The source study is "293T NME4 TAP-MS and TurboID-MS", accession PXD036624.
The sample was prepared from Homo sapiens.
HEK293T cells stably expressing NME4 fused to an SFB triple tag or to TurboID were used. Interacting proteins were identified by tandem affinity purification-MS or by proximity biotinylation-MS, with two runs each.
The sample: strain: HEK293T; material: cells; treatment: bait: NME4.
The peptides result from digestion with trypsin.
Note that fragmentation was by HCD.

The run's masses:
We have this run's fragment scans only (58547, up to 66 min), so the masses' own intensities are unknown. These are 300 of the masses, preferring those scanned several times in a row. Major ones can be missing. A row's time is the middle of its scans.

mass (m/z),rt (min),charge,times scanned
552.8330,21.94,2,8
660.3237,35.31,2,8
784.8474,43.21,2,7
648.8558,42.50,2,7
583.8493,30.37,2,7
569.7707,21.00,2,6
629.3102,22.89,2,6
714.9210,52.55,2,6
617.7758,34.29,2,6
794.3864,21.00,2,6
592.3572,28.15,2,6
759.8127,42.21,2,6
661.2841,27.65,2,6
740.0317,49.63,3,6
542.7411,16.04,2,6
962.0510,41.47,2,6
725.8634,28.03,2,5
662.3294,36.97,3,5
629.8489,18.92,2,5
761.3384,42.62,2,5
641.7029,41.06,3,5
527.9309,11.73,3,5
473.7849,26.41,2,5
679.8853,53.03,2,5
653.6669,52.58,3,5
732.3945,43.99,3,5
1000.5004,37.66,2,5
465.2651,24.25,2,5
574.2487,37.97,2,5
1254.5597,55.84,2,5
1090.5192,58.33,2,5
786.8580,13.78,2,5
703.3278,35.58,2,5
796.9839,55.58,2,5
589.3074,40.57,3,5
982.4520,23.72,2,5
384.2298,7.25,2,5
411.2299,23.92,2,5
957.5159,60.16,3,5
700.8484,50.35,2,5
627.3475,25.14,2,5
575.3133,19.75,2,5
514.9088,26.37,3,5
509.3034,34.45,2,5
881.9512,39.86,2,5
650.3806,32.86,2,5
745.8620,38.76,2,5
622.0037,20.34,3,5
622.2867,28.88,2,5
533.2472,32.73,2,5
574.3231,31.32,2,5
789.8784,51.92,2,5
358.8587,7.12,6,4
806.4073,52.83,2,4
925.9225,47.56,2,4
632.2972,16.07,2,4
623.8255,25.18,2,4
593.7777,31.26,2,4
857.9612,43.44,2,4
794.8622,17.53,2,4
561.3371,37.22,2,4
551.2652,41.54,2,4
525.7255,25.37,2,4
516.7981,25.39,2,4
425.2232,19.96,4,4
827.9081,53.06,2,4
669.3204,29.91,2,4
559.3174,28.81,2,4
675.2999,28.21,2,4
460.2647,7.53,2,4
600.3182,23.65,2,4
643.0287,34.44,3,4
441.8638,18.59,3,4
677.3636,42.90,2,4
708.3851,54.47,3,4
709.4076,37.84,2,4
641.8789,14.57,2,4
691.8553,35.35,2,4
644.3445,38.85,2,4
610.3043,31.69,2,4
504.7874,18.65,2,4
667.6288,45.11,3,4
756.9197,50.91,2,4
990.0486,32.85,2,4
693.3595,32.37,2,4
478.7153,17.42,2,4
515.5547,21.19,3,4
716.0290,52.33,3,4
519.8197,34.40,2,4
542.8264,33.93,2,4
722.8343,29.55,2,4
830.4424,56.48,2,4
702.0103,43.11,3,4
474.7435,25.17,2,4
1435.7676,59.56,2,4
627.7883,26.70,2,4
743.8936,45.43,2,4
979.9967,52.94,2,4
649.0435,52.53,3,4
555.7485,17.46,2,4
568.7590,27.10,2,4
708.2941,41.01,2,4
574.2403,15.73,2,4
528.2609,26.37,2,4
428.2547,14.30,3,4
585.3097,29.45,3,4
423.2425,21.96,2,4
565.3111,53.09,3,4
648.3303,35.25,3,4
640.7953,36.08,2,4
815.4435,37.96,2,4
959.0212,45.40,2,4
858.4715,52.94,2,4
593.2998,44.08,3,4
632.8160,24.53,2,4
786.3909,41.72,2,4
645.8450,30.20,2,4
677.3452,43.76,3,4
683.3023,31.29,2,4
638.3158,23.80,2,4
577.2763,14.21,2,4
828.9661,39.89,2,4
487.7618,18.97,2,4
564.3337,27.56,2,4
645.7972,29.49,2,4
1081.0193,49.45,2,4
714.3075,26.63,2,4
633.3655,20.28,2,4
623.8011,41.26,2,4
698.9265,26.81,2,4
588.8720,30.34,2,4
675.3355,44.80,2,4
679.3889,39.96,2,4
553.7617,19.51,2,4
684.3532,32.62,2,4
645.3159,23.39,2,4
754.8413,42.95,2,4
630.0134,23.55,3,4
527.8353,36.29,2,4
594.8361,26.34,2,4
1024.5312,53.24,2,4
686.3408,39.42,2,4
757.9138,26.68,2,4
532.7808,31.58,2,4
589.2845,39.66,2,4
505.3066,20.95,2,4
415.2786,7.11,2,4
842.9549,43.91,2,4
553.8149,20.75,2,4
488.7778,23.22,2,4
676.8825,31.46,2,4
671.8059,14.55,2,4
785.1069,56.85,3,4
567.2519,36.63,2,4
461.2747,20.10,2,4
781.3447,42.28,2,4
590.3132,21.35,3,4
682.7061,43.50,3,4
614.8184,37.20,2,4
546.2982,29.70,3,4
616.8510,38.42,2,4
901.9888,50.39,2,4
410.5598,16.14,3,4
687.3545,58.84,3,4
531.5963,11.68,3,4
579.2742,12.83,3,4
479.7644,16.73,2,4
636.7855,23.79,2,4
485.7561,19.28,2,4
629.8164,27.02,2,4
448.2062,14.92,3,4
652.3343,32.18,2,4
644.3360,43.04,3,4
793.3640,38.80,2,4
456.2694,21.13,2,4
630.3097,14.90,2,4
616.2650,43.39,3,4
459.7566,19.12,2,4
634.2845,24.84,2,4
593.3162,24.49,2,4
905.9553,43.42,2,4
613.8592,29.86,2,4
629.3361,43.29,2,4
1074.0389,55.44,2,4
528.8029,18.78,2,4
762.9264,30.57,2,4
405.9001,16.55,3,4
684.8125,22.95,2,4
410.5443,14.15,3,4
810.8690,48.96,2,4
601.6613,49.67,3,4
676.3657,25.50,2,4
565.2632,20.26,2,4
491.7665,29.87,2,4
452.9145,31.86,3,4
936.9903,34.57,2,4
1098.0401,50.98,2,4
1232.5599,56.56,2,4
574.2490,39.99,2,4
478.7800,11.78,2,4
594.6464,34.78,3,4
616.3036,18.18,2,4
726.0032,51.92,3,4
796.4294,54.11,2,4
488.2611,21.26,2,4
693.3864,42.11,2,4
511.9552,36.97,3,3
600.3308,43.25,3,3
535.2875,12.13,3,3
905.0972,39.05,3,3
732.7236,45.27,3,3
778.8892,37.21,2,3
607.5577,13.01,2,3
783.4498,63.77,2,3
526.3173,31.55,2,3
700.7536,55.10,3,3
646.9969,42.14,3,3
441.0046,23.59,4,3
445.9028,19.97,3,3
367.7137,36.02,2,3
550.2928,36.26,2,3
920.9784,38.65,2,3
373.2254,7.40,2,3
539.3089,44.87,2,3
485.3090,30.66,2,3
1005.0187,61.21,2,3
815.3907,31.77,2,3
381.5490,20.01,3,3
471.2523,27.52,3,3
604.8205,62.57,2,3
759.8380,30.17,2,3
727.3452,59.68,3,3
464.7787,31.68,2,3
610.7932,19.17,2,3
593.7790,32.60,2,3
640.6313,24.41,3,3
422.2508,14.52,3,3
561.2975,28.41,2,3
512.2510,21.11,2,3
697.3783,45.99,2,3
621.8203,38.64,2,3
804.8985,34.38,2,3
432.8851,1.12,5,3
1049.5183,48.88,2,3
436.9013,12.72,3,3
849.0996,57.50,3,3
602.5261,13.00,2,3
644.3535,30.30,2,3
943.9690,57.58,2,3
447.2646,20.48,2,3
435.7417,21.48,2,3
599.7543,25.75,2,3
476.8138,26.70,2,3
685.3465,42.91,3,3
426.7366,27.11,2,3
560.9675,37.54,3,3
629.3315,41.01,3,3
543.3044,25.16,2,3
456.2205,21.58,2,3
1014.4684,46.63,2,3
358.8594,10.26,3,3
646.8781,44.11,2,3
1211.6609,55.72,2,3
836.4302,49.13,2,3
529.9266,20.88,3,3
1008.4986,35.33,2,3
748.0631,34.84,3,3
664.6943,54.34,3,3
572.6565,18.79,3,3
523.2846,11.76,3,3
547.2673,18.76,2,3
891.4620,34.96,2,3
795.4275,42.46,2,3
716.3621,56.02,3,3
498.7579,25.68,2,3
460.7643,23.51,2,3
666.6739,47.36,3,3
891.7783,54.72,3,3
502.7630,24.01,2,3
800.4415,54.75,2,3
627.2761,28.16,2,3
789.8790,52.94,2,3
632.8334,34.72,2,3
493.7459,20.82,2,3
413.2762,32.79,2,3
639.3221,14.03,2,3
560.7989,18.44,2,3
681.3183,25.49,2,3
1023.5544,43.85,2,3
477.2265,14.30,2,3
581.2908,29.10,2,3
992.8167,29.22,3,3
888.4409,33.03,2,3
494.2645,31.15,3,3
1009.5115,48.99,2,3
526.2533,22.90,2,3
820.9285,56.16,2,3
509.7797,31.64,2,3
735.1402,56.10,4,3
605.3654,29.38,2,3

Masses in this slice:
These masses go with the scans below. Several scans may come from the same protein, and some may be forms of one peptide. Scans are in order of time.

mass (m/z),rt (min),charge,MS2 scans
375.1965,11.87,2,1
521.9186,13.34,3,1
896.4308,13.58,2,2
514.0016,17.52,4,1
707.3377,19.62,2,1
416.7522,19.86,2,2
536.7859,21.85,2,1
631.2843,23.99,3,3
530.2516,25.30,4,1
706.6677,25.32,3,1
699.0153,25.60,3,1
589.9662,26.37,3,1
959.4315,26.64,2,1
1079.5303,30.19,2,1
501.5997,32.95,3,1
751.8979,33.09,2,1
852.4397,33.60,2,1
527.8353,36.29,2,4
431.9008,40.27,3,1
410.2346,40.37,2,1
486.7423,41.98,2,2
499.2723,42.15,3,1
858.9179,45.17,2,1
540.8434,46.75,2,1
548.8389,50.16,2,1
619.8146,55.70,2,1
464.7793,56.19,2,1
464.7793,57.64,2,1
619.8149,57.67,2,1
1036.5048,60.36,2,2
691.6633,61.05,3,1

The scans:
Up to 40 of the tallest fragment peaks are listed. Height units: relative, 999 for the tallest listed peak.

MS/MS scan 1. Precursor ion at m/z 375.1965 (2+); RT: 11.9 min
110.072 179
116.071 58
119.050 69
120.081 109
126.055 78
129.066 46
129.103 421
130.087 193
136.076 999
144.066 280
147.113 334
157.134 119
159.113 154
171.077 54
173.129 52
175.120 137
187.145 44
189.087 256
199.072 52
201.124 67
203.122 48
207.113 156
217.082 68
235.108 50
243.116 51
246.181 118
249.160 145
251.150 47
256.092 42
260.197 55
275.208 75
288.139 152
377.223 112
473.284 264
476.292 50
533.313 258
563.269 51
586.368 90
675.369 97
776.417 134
Candidates:
#1 DTGVMVK [very strong, 99%]
Source protein: Polyribonucleotide nucleotidyltransferase 1, mitochondrial (PNPT1, Q8TCS8)
Ion assignments:
mz,ion
129.103,y1-18
130.087,y1-17
147.113,y1
189.087,a2
199.072,b2-18
217.082,b2
246.181,y2
256.092,b3-18
288.139,int. GVM
377.223,y3
476.292,y4
533.313,y5

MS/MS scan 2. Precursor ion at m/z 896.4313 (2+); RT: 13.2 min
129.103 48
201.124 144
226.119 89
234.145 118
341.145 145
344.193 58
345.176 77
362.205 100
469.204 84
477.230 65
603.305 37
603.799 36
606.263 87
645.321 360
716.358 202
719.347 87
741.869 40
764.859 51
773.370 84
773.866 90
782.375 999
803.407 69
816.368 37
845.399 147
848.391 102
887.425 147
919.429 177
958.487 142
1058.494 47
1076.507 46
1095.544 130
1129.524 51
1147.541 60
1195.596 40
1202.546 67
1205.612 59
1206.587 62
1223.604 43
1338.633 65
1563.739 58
Candidates:
#1 EVPQDQHLEAPADQSK [very strong, 99%]
Source protein: Small ribosomal subunit protein mS23 (MRPS23, Q9Y3D9)
Ion assignments:
mz,ion
129.103,y1-18
201.124,a2
226.119,int. PQ
234.145,y2
341.145,int. PQD
344.193,y3-18
345.176,y3-17
362.205,y3
469.204,int. PQDQ
477.230,y4
603.305,y11-18^2
606.263,int. PQDQH
645.321,y6
716.358,y7
719.347,int. PQDQHL
773.370,y14-18^2
773.866,y14-17^2
782.375,y14^2
816.368,b7-18
845.399,y8
887.425,parent-18^2
958.487,y9
1058.494,b9-18
1076.507,b9
1095.544,y10
1129.524,b10-18
1147.541,b10
1206.587,y11-17
1223.604,y11
1338.633,y12
1563.739,y14

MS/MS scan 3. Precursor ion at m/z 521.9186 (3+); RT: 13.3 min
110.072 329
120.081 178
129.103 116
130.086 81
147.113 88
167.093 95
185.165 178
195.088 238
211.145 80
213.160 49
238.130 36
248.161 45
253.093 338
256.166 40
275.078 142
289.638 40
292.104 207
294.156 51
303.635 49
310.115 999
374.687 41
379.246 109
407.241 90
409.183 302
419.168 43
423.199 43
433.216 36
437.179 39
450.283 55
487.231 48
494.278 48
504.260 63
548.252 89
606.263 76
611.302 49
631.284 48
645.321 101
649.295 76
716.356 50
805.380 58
Candidates:
#1 PQDQHLEAPADQSK [strong, 85%]
Source protein: Small ribosomal subunit protein mS23 (MRPS23, Q9Y3D9)
Ion assignments:
mz,ion
110.072,immonium H
129.103,y1-18
130.086,y1-17
147.113,y1
303.635,b5^2
423.199,y8^2
606.263,b5
645.321,y6
716.356,y7

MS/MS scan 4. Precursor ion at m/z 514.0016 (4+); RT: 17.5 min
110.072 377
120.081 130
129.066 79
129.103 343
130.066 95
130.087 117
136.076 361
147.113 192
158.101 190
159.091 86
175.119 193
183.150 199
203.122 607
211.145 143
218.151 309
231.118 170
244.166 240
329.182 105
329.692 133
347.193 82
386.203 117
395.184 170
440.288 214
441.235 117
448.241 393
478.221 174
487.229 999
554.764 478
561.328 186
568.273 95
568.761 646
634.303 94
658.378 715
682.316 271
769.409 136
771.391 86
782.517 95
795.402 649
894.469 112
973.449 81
Candidates:
#1 PSHAQLHSDYMQPLTEAK [very strong, 99%]
Source protein: Xaa-Pro aminopeptidase 3 (XPNPEP3, Q9NQH7)
Ion assignments:
mz,ion
110.072,immonium H
129.103,y1-18
130.087,y1-17
136.076,immonium Y
147.113,y1
183.150,int. PL-28
211.145,int. PL
218.151,y2
329.182,y3-18
329.692,y6^2
347.193,y3
386.203,b7^2
441.235,int. PLTE
448.241,y4
478.221,b9-18^2
487.229,b9^2
561.328,y5
568.761,b10^2
658.378,y6
769.409,y7-17
771.391,b7
973.449,b9

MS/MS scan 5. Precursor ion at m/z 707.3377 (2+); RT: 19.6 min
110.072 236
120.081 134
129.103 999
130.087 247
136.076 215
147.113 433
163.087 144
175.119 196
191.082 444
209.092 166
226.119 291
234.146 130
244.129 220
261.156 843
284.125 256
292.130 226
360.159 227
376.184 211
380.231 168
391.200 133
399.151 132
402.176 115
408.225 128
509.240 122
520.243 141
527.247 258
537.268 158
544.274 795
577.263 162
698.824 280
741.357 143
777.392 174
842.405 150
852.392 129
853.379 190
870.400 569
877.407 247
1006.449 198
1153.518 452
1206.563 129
Candidates: unidentified

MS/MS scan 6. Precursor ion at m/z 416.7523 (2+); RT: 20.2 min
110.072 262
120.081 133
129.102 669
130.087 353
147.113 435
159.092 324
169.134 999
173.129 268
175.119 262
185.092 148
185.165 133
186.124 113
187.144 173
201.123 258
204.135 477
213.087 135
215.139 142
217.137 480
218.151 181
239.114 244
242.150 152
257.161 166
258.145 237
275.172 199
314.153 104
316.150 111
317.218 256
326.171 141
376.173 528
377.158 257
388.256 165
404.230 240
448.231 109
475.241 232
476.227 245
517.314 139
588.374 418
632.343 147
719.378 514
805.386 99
Candidates:
#1 LMSLIQK [very strong, 99%]
Source protein: Xaa-Pro aminopeptidase 3 (XPNPEP3, Q9NQH7)
Ion assignments:
mz,ion
129.102,y1-18
130.087,y1-17
147.113,y1
217.137,a2
257.161,y2-18
258.145,y2-17
275.172,y2
314.153,b3-18
388.256,y3
588.374,y5

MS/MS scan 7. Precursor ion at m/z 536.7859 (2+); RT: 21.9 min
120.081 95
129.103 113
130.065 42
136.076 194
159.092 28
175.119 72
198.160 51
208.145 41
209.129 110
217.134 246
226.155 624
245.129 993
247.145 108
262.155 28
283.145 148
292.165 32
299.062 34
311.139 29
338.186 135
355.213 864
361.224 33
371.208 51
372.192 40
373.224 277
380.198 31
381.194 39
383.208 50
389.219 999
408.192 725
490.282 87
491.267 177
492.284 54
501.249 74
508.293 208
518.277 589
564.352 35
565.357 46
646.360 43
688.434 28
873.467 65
Candidates:
#1 KPSEELVDR [moderate, 70%]
Source protein: Sulfotransferase 1E1 (SULT1E1, P49888), if the peptide is right
Ion assignments:
mz,ion
175.119,y1
198.160,a2
208.145,b2-18
209.129,b2-17
226.155,b2
371.208,y3-18
372.192,y3-17
383.208,b7-18^2
389.219,y3

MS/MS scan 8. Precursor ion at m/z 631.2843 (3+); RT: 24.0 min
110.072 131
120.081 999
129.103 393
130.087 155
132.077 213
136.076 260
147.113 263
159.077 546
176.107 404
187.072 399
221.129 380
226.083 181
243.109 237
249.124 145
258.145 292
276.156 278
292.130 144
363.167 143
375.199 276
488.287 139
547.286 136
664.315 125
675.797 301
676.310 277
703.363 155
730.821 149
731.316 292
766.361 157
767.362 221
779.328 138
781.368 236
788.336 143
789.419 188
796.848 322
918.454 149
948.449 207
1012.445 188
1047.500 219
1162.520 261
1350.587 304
Candidates:
#1 DAINQGMDEELERDEK [very strong, 99%]
Source protein: Pyruvate dehydrogenase E1 component subunit beta, mitochondrial (PDHB, P11177)
Ion assignments:
mz,ion
129.103,y1-18
130.087,y1-17
147.113,y1
159.077,a2
187.072,b2
243.109,int. NQ
258.145,y2-18
276.156,y2
547.286,y4
675.797,y11^2
730.821,y12-18^2
731.316,y12-17^2
788.336,y13-17^2
796.848,y13^2
918.454,y7
1047.500,y8
1162.520,y9
1350.587,y11

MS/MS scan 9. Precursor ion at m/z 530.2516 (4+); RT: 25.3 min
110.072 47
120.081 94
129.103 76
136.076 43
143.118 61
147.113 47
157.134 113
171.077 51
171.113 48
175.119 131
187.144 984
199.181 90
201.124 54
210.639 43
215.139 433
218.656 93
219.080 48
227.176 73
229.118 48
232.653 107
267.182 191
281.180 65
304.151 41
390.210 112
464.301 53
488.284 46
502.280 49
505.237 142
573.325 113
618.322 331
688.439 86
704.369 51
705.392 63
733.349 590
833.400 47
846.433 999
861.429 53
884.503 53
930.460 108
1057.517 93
Candidates:
#1 ALDMSYDHKPEDEVELAR [weak, 60%]
Source protein: Protein phosphatase 1G (PPM1G, O15355), if the peptide is right
Ion assignments:
mz,ion
110.072,immonium H
136.076,immonium Y
157.134,a2
175.119,y1
488.284,y4
1057.517,y9
Apparently also in the isolation window: LPRPPPPEMPESLK, charge 3, m/z 529.96; its peaks: y1 147.113, b4 464.301, y5 573.325, y6 704.369, b8 884.503, y8 930.460

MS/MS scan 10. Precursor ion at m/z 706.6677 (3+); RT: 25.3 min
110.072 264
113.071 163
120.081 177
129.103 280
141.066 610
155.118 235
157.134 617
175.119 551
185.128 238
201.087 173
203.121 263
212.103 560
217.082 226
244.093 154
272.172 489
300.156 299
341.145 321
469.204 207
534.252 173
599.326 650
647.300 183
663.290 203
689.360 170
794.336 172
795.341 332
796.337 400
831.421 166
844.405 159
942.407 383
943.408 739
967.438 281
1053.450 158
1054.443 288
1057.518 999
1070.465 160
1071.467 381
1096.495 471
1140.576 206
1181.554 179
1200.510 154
Candidates:
#1 ALDMSYDHKPEDEVELAR [strong, 90%]
Source protein: Protein phosphatase 1G (PPM1G, O15355)
Ion assignments:
mz,ion
110.072,immonium H
157.134,a2
175.119,y1
185.128,b2
300.156,b3
831.421,y7
844.405,y14^2
967.438,y16^2
1057.518,y9

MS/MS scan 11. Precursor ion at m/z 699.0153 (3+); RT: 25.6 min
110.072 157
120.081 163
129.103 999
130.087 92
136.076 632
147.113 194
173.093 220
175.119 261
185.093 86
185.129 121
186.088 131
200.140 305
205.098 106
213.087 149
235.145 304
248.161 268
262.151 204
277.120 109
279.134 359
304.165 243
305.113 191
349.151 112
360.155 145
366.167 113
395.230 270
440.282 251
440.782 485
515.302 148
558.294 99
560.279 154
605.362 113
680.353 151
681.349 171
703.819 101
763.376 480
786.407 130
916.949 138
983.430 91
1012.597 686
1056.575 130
Candidates:
#1 VYGQYLNLDKDHNGMLSK [weak, 60%]
Source protein: Serine/threonine-protein phosphatase 2A regulatory subunit B'' subunit gamma (PPP2R3C, Q969Q6), if the peptide is right
Ion assignments:
mz,ion
110.072,immonium H
129.103,y1-18
130.087,y1-17
136.076,immonium Y
147.113,y1
235.145,a2
786.407,y7
916.949,y16^2

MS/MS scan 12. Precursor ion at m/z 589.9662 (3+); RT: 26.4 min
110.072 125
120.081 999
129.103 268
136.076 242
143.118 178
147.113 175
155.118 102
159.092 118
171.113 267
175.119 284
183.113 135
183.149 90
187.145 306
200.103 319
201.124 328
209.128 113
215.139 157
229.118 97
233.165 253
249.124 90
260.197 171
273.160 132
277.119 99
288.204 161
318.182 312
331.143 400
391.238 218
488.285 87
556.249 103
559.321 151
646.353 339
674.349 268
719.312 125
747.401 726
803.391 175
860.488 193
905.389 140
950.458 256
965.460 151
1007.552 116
Candidates:
#1 [Delta:H(2)C(2)]-AKAPIQDIWYHEDR [very weak, 35%]
Source protein: Small ribosomal subunit protein mS23 (MRPS23, Q9Y3D9), if the peptide is right
Ion assignments:
mz,ion
110.072,immonium H
136.076,immonium Y
159.092,immonium W
175.119,y1
209.128,b2-17
556.249,y4
719.312,y5
905.389,y6

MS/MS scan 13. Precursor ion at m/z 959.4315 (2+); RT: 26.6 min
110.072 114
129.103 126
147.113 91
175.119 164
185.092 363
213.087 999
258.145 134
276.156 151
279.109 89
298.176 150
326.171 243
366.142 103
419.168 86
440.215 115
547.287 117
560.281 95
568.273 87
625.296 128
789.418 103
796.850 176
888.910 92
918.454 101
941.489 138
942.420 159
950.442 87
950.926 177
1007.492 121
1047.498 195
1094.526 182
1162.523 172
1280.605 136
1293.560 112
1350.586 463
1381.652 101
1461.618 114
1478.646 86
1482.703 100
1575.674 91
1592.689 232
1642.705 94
Compared with scan 8, the neutral mass is about 26.02 Da heavier. Recurring here: that scan's y1, y2, y4, y7, y8, y9, y11 and y13^2. Moved by the same mass: that scan's b2 to 213.087.
Candidates:
#1 [Delta:H(2)C(2)]-DAINQGMDEELERDEK [strong, 90%]
Source protein: Pyruvate dehydrogenase E1 component subunit beta, mitochondrial (PDHB, P11177)
Ion assignments:
mz,ion
129.103,y1-18
147.113,y1
185.092,a2
213.087,b2
258.145,y2-18
276.156,y2
298.176,a3
326.171,b3
440.215,b4
547.287,y4
568.273,b5
625.296,b6
789.418,y6
796.850,y13^2
888.910,y15^2
918.454,y7
950.926,parent-17^2
1047.498,y8
1162.523,y9
1293.560,y10
1350.586,y11
1461.618,y12-17
1478.646,y12
1575.674,y13-17
1592.689,y13
1642.705,b14

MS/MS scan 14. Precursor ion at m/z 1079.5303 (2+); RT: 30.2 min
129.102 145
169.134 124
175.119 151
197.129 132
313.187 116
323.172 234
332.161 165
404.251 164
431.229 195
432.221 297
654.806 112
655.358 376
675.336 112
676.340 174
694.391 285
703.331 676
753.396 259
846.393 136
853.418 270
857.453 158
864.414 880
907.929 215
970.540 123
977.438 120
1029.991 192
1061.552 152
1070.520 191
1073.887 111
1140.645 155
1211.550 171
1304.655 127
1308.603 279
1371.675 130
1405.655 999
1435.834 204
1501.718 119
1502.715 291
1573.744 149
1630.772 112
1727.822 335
Candidates:
#1 VPFSPGPAPPPHMGELDQER [strong, 90%]
Source protein: GRB10-interacting GYF protein 2 (GIGYF2, Q6Y7W6)
Ion assignments:
mz,ion
169.134,a2
175.119,y1
197.129,b2
323.172,int. PGPA
332.161,int. PFS
431.229,b4
432.221,y3
654.806,y11^2
676.340,b14-18^2
703.331,y12^2
753.396,b8
846.393,y7
864.414,y16^2
907.929,y17^2
977.438,y8
1029.991,y19^2
1070.520,parent-18^2
1211.550,y10
1308.603,y11
1405.655,y12
1573.744,y14
1630.772,y15
1727.822,y16

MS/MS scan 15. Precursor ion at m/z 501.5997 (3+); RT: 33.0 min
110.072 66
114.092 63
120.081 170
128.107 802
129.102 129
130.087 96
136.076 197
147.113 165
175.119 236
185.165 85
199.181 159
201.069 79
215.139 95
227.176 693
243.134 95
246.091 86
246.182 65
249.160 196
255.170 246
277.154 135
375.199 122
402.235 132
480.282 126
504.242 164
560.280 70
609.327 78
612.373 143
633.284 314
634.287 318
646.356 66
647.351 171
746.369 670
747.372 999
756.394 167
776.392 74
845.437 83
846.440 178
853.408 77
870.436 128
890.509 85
Candidates:
#1 ESSEYIVAHVLGAK [weak, 60%]
#2 TLNLSDIPTQDSAK [very weak, 5%]
The fragments do not clearly separate these candidates.
Source protein: MTRF1L release factor glutamine methyltransferase (HEMK1, Q9Y5R4), if the peptide is right
Ion assignments, assuming the first:
mz,ion
110.072,immonium H
129.102,y1-18
130.087,y1-17
136.076,immonium Y
147.113,y1
Apparently also in the isolation window: MNFESFVK, charge 2, m/z 501.24; its peaks: b2 246.091, y2 246.182, y4 480.282, y5 609.327, y6 756.394, y7 870.436

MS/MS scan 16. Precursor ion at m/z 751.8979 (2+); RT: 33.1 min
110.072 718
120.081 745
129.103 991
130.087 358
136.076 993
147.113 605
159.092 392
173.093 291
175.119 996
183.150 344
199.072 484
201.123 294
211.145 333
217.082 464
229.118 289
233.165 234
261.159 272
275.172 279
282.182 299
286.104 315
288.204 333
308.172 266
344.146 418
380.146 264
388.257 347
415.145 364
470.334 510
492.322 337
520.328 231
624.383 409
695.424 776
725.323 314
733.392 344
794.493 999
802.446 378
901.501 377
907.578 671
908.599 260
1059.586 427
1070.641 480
Candidates:
#1 ESSEYIVAHVLGAK [very strong, 99%]
Source protein: MTRF1L release factor glutamine methyltransferase (HEMK1, Q9Y5R4)
Ion assignments:
mz,ion
110.072,immonium H
129.103,y1-18
130.087,y1-17
136.076,immonium Y
147.113,y1
199.072,b2-18
201.123,y2-17
217.082,b2
275.172,y3
286.104,b3-18
308.172,int. VAH
380.146,int. SEY
388.257,y4
415.145,b4-18
624.383,y6
695.424,y7
794.493,y8
907.578,y9
1070.641,y10

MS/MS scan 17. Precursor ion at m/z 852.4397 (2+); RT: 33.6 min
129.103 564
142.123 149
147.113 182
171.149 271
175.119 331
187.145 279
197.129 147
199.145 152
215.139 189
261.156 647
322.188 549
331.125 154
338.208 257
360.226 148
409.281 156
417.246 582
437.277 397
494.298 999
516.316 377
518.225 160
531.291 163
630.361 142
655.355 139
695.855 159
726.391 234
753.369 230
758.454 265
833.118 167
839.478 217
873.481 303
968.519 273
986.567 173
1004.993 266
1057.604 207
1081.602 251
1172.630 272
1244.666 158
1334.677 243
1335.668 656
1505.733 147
Candidates:
#1 VVDSMDALDKVVQER [very strong, 99%]
Source protein: Large ribosomal subunit protein uL29m (MRPL47, Q9HD33)
Ion assignments:
mz,ion
171.149,a2
175.119,y1
199.145,b2
531.291,y4
630.361,y5
695.855,y12^2
753.369,y13^2
758.454,y6
873.481,y7
986.567,y8
1057.604,y9
1172.630,y10
1505.733,y13

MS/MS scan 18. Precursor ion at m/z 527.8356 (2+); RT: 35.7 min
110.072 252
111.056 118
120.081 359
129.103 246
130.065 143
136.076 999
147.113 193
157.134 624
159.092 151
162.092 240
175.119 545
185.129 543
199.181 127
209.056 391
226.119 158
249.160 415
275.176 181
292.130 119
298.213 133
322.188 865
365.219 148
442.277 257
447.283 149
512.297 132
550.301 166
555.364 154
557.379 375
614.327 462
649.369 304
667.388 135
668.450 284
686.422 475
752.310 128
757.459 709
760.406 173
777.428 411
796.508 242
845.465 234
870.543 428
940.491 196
Candidates:
#1 ALLAEGVILR [very strong, 99%]
Source protein: Small ribosomal subunit protein mS23 (MRPS23, Q9Y3D9)
Ion assignments:
mz,ion
157.134,a2
175.119,y1
185.129,b2
298.213,b3
557.379,y5
686.422,y6
757.459,y7
870.543,y8

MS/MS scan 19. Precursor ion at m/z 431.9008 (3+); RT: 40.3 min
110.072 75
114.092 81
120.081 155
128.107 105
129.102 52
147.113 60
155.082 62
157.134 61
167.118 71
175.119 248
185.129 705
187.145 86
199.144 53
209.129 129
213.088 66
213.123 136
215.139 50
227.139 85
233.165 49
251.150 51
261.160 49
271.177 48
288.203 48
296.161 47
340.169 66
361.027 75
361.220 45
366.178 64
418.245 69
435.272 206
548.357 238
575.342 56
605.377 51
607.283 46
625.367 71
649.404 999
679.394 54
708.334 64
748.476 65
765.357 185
Candidates:
#1 [Delta:H(2)C(2)]-ISMPDVDLHLK [weak, 40%]
Source protein: Neuroblast differentiation-associated protein AHNAK (AHNAK, Q09666), if the peptide is right
Ion assignments:
mz,ion
110.072,immonium H
129.102,y1-18
147.113,y1
199.144,a2
209.129,b2-18
227.139,b2
340.169,b3-18
625.367,y5

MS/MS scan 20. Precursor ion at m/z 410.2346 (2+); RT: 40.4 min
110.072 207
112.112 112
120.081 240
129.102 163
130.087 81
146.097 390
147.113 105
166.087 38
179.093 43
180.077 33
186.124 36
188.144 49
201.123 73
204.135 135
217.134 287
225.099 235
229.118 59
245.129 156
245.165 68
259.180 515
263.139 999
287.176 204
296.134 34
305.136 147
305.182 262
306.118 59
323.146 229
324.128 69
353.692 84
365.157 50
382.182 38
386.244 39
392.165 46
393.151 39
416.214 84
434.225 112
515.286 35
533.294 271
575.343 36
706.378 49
Candidates: none found

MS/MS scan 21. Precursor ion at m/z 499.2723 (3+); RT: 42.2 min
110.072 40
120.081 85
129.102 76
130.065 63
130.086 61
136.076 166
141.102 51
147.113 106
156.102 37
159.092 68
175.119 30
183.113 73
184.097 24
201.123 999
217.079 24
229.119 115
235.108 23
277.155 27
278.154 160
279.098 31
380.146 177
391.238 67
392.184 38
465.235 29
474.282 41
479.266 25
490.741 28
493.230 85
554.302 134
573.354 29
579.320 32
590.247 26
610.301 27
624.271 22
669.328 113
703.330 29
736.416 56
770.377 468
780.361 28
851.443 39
Candidates:
#1 HDIIMPPLPFTSK [moderate, 70%]
#2 EADHKAQLARTQK [very weak, 10%]
The fragments do not clearly separate these candidates.
Source protein: HAUS augmin-like complex subunit 2 (HAUS2, Q9NVX0), if the peptide is right
Ion assignments, assuming the first:
mz,ion
110.072,immonium H
120.081,immonium F
129.102,y1-18
130.086,y1-17
147.113,y1
159.092,y3-18^2
465.235,y4-17
479.266,b4
579.320,y5
610.301,b5

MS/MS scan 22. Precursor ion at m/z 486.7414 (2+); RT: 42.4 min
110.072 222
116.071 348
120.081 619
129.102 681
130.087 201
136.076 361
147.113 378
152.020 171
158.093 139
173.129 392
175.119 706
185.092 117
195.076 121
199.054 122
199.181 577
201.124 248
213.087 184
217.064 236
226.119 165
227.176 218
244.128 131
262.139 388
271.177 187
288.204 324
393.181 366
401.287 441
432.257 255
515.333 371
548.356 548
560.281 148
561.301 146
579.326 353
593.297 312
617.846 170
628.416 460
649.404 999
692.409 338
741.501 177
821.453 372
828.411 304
Candidates:
#1 [Delta:H(2)C(2)]-QQEEERK [weak, 40%]
Source protein: GRB10-interacting GYF protein 2 (GIGYF2, Q6Y7W6) (or a close relative), if the peptide is right
Ion assignments:
mz,ion
129.102,y1-18
130.087,y1-17
147.113,y1
432.257,y3
561.301,y4

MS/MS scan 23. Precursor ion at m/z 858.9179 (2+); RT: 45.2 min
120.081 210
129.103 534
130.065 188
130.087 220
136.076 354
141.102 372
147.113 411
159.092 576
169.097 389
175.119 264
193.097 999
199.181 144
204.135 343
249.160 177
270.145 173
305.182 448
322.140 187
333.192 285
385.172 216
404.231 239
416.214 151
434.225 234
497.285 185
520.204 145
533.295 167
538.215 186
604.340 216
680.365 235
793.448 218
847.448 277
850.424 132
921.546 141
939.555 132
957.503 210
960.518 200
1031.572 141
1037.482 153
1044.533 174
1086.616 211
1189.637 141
Candidates:
#1 LGETDEEKLFVETGK and a sodium ion in place of a proton (+21.982 Da), position not fixed by the fragments [strong, 90%]
Source protein: Small ribosomal subunit protein mS23 (MRPS23, Q9Y3D9)
Ion assignments:
mz,ion
120.081,immonium F
129.103,y1-18
130.087,y1-17
147.113,y1
204.135,y2
305.182,y3
322.140,b3
416.214,y4-18
434.225,y4
520.204,b5-18
533.295,y5
538.215,b5
680.365,y6
793.448,y7
921.546,y8
1037.482,b9

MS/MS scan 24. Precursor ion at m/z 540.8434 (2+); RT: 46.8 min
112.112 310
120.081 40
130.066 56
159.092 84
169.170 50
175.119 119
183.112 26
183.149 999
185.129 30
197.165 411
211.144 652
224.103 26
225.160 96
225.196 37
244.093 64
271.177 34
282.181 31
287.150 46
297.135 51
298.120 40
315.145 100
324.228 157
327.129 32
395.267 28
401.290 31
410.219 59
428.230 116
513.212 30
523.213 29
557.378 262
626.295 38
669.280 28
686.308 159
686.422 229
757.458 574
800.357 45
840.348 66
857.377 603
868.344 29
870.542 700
Relative to scan 18, this peptide measures about 26.02 Da heavier. Shared peaks include that scan's y1, y5, y6, y7 and y8. Moved by the same mass: that scan's b2 to 211.144, b3 to 324.228.
Candidates:
#1 [Delta:H(2)C(2)]-ALLAEGVILR [strong, 85%]
Source protein: Small ribosomal subunit protein mS23 (MRPS23, Q9Y3D9)
Ion assignments:
mz,ion
175.119,y1
183.149,a2
185.129,int. LA
211.144,b2
271.177,y2-17
324.228,b3
395.267,b4
401.290,y3
557.378,y5
686.422,y6
757.458,y7
870.542,y8

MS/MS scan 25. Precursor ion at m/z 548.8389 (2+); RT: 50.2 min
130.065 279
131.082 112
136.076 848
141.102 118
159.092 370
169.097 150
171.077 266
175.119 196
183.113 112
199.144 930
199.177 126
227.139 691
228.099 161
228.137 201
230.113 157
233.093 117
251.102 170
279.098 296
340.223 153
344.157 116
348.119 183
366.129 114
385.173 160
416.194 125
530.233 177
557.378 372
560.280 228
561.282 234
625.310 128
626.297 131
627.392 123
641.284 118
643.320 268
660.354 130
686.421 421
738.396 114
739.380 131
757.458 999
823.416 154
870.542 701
Compared with scan 18, the neutral mass is about 42.01 Da heavier. Shared peaks include that scan's y1, y5, y6, y7 and y8. Shifted by that mass: scan 18's b2 to 227.139, b3 to 340.223.
Candidates:
#1 [Acetyl]-ALLAEGVILR [moderate, 80%]
Source protein: Small ribosomal subunit protein mS23 (MRPS23, Q9Y3D9), if the peptide is right
Ion assignments:
mz,ion
175.119,y1
199.144,a2
227.139,b2
340.223,b3
557.378,y5
686.421,y6
757.458,y7
870.542,y8

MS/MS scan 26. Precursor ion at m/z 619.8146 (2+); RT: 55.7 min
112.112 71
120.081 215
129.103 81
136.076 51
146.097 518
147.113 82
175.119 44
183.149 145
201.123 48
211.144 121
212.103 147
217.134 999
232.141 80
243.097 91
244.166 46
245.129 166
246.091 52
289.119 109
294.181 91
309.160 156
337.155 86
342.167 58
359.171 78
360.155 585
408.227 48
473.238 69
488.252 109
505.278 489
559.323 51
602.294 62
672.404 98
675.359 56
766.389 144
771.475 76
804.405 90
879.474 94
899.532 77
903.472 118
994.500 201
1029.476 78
Candidates:
#1 [Delta:H(2)C(2)]-AFDLFNPNFK [strong, 85%]
Source protein: Small ribosomal subunit protein mS23 (MRPS23, Q9Y3D9)
Ion assignments:
mz,ion
120.081,immonium F
129.103,y1-18
147.113,y1
212.103,int. NP
217.134,a2
245.129,b2
294.181,y2
359.171,int. FNP
360.155,b3
408.227,y3
473.238,b4
488.252,y4-17
505.278,y4
602.294,b5-18
766.389,y6
879.474,y7
994.500,y8

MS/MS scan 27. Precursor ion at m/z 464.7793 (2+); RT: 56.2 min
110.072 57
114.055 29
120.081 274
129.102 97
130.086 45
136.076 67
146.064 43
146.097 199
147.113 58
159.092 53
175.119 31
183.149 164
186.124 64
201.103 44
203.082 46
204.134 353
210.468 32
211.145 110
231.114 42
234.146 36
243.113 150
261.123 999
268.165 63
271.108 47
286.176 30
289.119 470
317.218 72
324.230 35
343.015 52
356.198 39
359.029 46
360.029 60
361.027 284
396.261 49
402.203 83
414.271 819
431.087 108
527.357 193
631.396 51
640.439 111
Candidates:
#1 [Delta:H(2)C(2)]-DFLIPIGK [strong, 85%]
Source protein: Pyruvate dehydrogenase E1 component subunit beta, mitochondrial (PDHB, P11177)
Ion assignments:
mz,ion
114.055,a1
120.081,immonium F
129.102,y1-18
130.086,y1-17
147.113,y1
183.149,int. IP-28
186.124,y2-18
204.134,y2
211.145,int. IP
261.123,a2
268.165,int. PIG
271.108,b2-18
289.119,b2
317.218,y3
324.230,int. LIP
396.261,y4-18
402.203,b3
414.271,y4
527.357,y5
640.439,y6

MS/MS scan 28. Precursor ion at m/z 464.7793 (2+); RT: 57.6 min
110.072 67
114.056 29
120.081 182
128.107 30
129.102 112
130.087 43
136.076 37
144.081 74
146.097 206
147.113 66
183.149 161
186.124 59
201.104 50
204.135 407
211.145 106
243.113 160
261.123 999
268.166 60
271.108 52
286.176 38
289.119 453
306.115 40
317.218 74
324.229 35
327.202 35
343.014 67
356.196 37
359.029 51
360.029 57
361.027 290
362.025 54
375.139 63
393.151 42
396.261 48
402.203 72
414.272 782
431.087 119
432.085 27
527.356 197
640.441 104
The same precursor as scan 27. Recurring here: scan 27's b2, b3, y1, y2, y3, y4, y5 and y6.
Candidates:
#1 [Delta:H(2)C(2)]-DFLIPIGK [strong, 85%]
Source protein: Pyruvate dehydrogenase E1 component subunit beta, mitochondrial (PDHB, P11177)
Ion assignments:
mz,ion
114.056,a1
120.081,immonium F
129.102,y1-18
130.087,y1-17
147.113,y1
183.149,int. IP-28
186.124,y2-18
204.135,y2
211.145,int. IP
261.123,a2
268.166,int. PIG
271.108,b2-18
289.119,b2
317.218,y3
324.229,int. LIP
396.261,y4-18
402.203,b3
414.272,y4
527.356,y5
640.441,y6

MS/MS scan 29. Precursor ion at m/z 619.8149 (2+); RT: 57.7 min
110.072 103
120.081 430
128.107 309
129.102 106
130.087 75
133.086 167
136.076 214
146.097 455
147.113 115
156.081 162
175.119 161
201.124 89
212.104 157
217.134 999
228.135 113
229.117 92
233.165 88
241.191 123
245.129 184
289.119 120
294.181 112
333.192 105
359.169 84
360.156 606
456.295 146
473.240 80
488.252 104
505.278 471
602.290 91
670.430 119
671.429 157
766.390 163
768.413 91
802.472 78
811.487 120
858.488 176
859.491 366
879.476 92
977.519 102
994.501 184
The same precursor as scan 26, but 2 min later. Shared peaks include scan 26's b3, b4, y1, y2, y4, y6, y7 and y8.
Candidates:
#1 [Delta:H(2)C(2)]-AFDLFNPNFK [strong, 85%]
Source protein: Small ribosomal subunit protein mS23 (MRPS23, Q9Y3D9)
Ion assignments:
mz,ion
120.081,immonium F
129.102,y1-18
130.087,y1-17
147.113,y1
201.124,int. DL-28
212.104,int. NP
217.134,a2
229.117,int. DL
245.129,b2
294.181,y2
359.169,int. FNP
360.156,b3
473.240,b4
488.252,y4-17
505.278,y4
766.390,y6
879.476,y7
994.501,y8

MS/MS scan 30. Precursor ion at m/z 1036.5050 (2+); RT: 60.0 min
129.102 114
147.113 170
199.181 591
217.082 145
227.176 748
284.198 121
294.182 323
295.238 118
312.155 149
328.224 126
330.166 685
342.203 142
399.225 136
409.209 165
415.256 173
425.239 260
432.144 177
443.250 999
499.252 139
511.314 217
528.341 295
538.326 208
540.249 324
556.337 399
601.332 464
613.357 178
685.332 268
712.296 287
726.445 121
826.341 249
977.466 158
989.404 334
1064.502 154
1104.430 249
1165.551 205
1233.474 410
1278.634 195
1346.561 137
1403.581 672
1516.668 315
Candidates:
#1 LLTDILGIEDYNGDMDFK [very strong, 99%]
Source protein: Polyribonucleotide nucleotidyltransferase 1, mitochondrial (PNPT1, Q8TCS8)
Ion assignments:
mz,ion
129.102,y1-18
147.113,y1
199.181,a2
217.082,int. TD
227.176,b2
284.198,int. ILG
294.182,y2
312.155,int. LTD-18
328.224,b3
330.166,int. LTD
342.203,int. DIL
399.225,int. DILG
409.209,y3
415.256,a4
425.239,b4-18
443.250,b4
528.341,a5
538.326,b5-18
540.249,y4
556.337,b5
712.296,y6
726.445,b7
826.341,y7
989.404,y8
1104.430,y9
1233.474,y10
1346.561,y11
1403.581,y12
1516.668,y13

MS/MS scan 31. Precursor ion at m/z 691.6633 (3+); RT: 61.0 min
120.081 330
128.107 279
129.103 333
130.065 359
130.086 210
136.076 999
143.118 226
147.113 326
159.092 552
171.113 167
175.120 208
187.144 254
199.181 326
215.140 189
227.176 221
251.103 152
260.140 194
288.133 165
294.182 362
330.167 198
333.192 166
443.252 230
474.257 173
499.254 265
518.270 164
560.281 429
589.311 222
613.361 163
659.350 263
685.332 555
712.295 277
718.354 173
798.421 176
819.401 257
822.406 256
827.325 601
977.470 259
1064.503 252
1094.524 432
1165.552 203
Relative to scan 30, the neutral mass is about 0.97 Da heavier. The peaks in common include scan 30's b2, b4, y1, y2 and y6. Moved by the same mass: scan 30's y7 to 827.325.
Candidates:
#1 LLTDILGIEDYN[Deamidated]GDMDFK [strong, 90%]
Source protein: Polyribonucleotide nucleotidyltransferase 1, mitochondrial (PNPT1, Q8TCS8)
Ion assignments:
mz,ion
120.081,immonium F
129.103,y1-18
130.086,y1-17
136.076,immonium Y
147.113,y1
199.181,a2
227.176,b2
294.182,y2
330.167,int. LTD
443.252,b4
712.295,y6
827.325,y7

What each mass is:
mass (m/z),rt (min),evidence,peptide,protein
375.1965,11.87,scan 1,DTGVMVK,PNPT1
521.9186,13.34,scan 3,PQDQHLEAPADQSK,MRPS23
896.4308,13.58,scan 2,EVPQDQHLEAPADQSK,MRPS23
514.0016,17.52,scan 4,PSHAQLHSDYMQPLTEAK,XPNPEP3
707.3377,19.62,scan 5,unlabelled,-
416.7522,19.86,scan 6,LMSLIQK,XPNPEP3
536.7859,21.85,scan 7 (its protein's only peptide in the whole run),KPSEELVDR (uncertain),"SULT1E1, if the peptide is right (rests on one peptide)"
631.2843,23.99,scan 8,DAINQGMDEELERDEK,PDHB
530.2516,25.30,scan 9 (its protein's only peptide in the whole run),ALDMSYDHKPEDEVELAR (uncertain),"PPM1G, if the peptide is right (rests on one peptide)"
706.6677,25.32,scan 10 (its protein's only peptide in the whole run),ALDMSYDHKPEDEVELAR,PPM1G (rests on one peptide)
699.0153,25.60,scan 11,VYGQYLNLDKDHNGMLSK (uncertain),"PPP2R3C, if the peptide is right"
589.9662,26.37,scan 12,[Delta:H(2)C(2)]-AKAPIQDIWYHEDR (only a guess),"MRPS23, if the peptide is right"
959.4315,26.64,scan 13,[Delta:H(2)C(2)]-DAINQGMDEELERDEK,PDHB
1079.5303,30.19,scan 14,VPFSPGPAPPPHMGELDQER,GIGYF2
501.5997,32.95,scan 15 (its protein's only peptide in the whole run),ESSEYIVAHVLGAK (uncertain),"HEMK1, if the peptide is right (rests on one peptide)"
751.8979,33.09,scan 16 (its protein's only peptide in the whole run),ESSEYIVAHVLGAK,HEMK1 (rests on one peptide)
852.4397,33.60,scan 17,VVDSMDALDKVVQER,MRPL47
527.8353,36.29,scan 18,ALLAEGVILR,MRPS23
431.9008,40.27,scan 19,[Delta:H(2)C(2)]-ISMPDVDLHLK (only a guess),"AHNAK, if the peptide is right"
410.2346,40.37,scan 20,unlabelled,-
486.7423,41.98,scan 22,[Delta:H(2)C(2)]-QQEEERK (only a guess),"GIGYF2 (or a close relative), if the peptide is right"
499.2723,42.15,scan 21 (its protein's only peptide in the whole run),HDIIMPPLPFTSK (uncertain),"HAUS2, if the peptide is right (rests on one peptide)"
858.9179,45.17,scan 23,"LGETDEEKLFVETGK plus a sodium ion in place of a proton (+21.982 Da), site not determined",MRPS23
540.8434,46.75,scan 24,[Delta:H(2)C(2)]-ALLAEGVILR,MRPS23
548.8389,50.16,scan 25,[Acetyl]-ALLAEGVILR (uncertain),"MRPS23, if the peptide is right"
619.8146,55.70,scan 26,[Delta:H(2)C(2)]-AFDLFNPNFK,MRPS23
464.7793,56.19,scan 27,[Delta:H(2)C(2)]-DFLIPIGK,PDHB
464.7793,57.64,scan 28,[Delta:H(2)C(2)]-DFLIPIGK,PDHB
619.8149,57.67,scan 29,[Delta:H(2)C(2)]-AFDLFNPNFK,MRPS23
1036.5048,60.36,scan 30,LLTDILGIEDYNGDMDFK,PNPT1
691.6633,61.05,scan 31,LLTDILGIEDYN[Deamidated]GDMDFK,PNPT1

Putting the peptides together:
- Scans 1, 30 and 31: 2 peptides of Polyribonucleotide nucleotidyltransferase 1, mitochondrial (PNPT1, Q8TCS8). These scans cover residues 529-546 and 691-697 of its 783 residues.
- Scans 2, 3, 18, 23, 24, 26 and 29: 5 peptides of Small ribosomal subunit protein mS23 (MRPS23, Q9Y3D9). These scans cover residues 84-93, 109-133 and 170-185 of its 190 residues. Scans 12 and 25 may belong here too.
- Scans 4 and 6: 2 peptides of Xaa-Pro aminopeptidase 3 (XPNPEP3, Q9NQH7). These scans cover residues 79-85 and 209-226 of its 507 residues.
- Scans 8, 13, 27 and 28: 2 peptides of Pyruvate dehydrogenase E1 component subunit beta, mitochondrial (PDHB, P11177). These scans cover residues 37-52 and 220-227 of its 359 residues.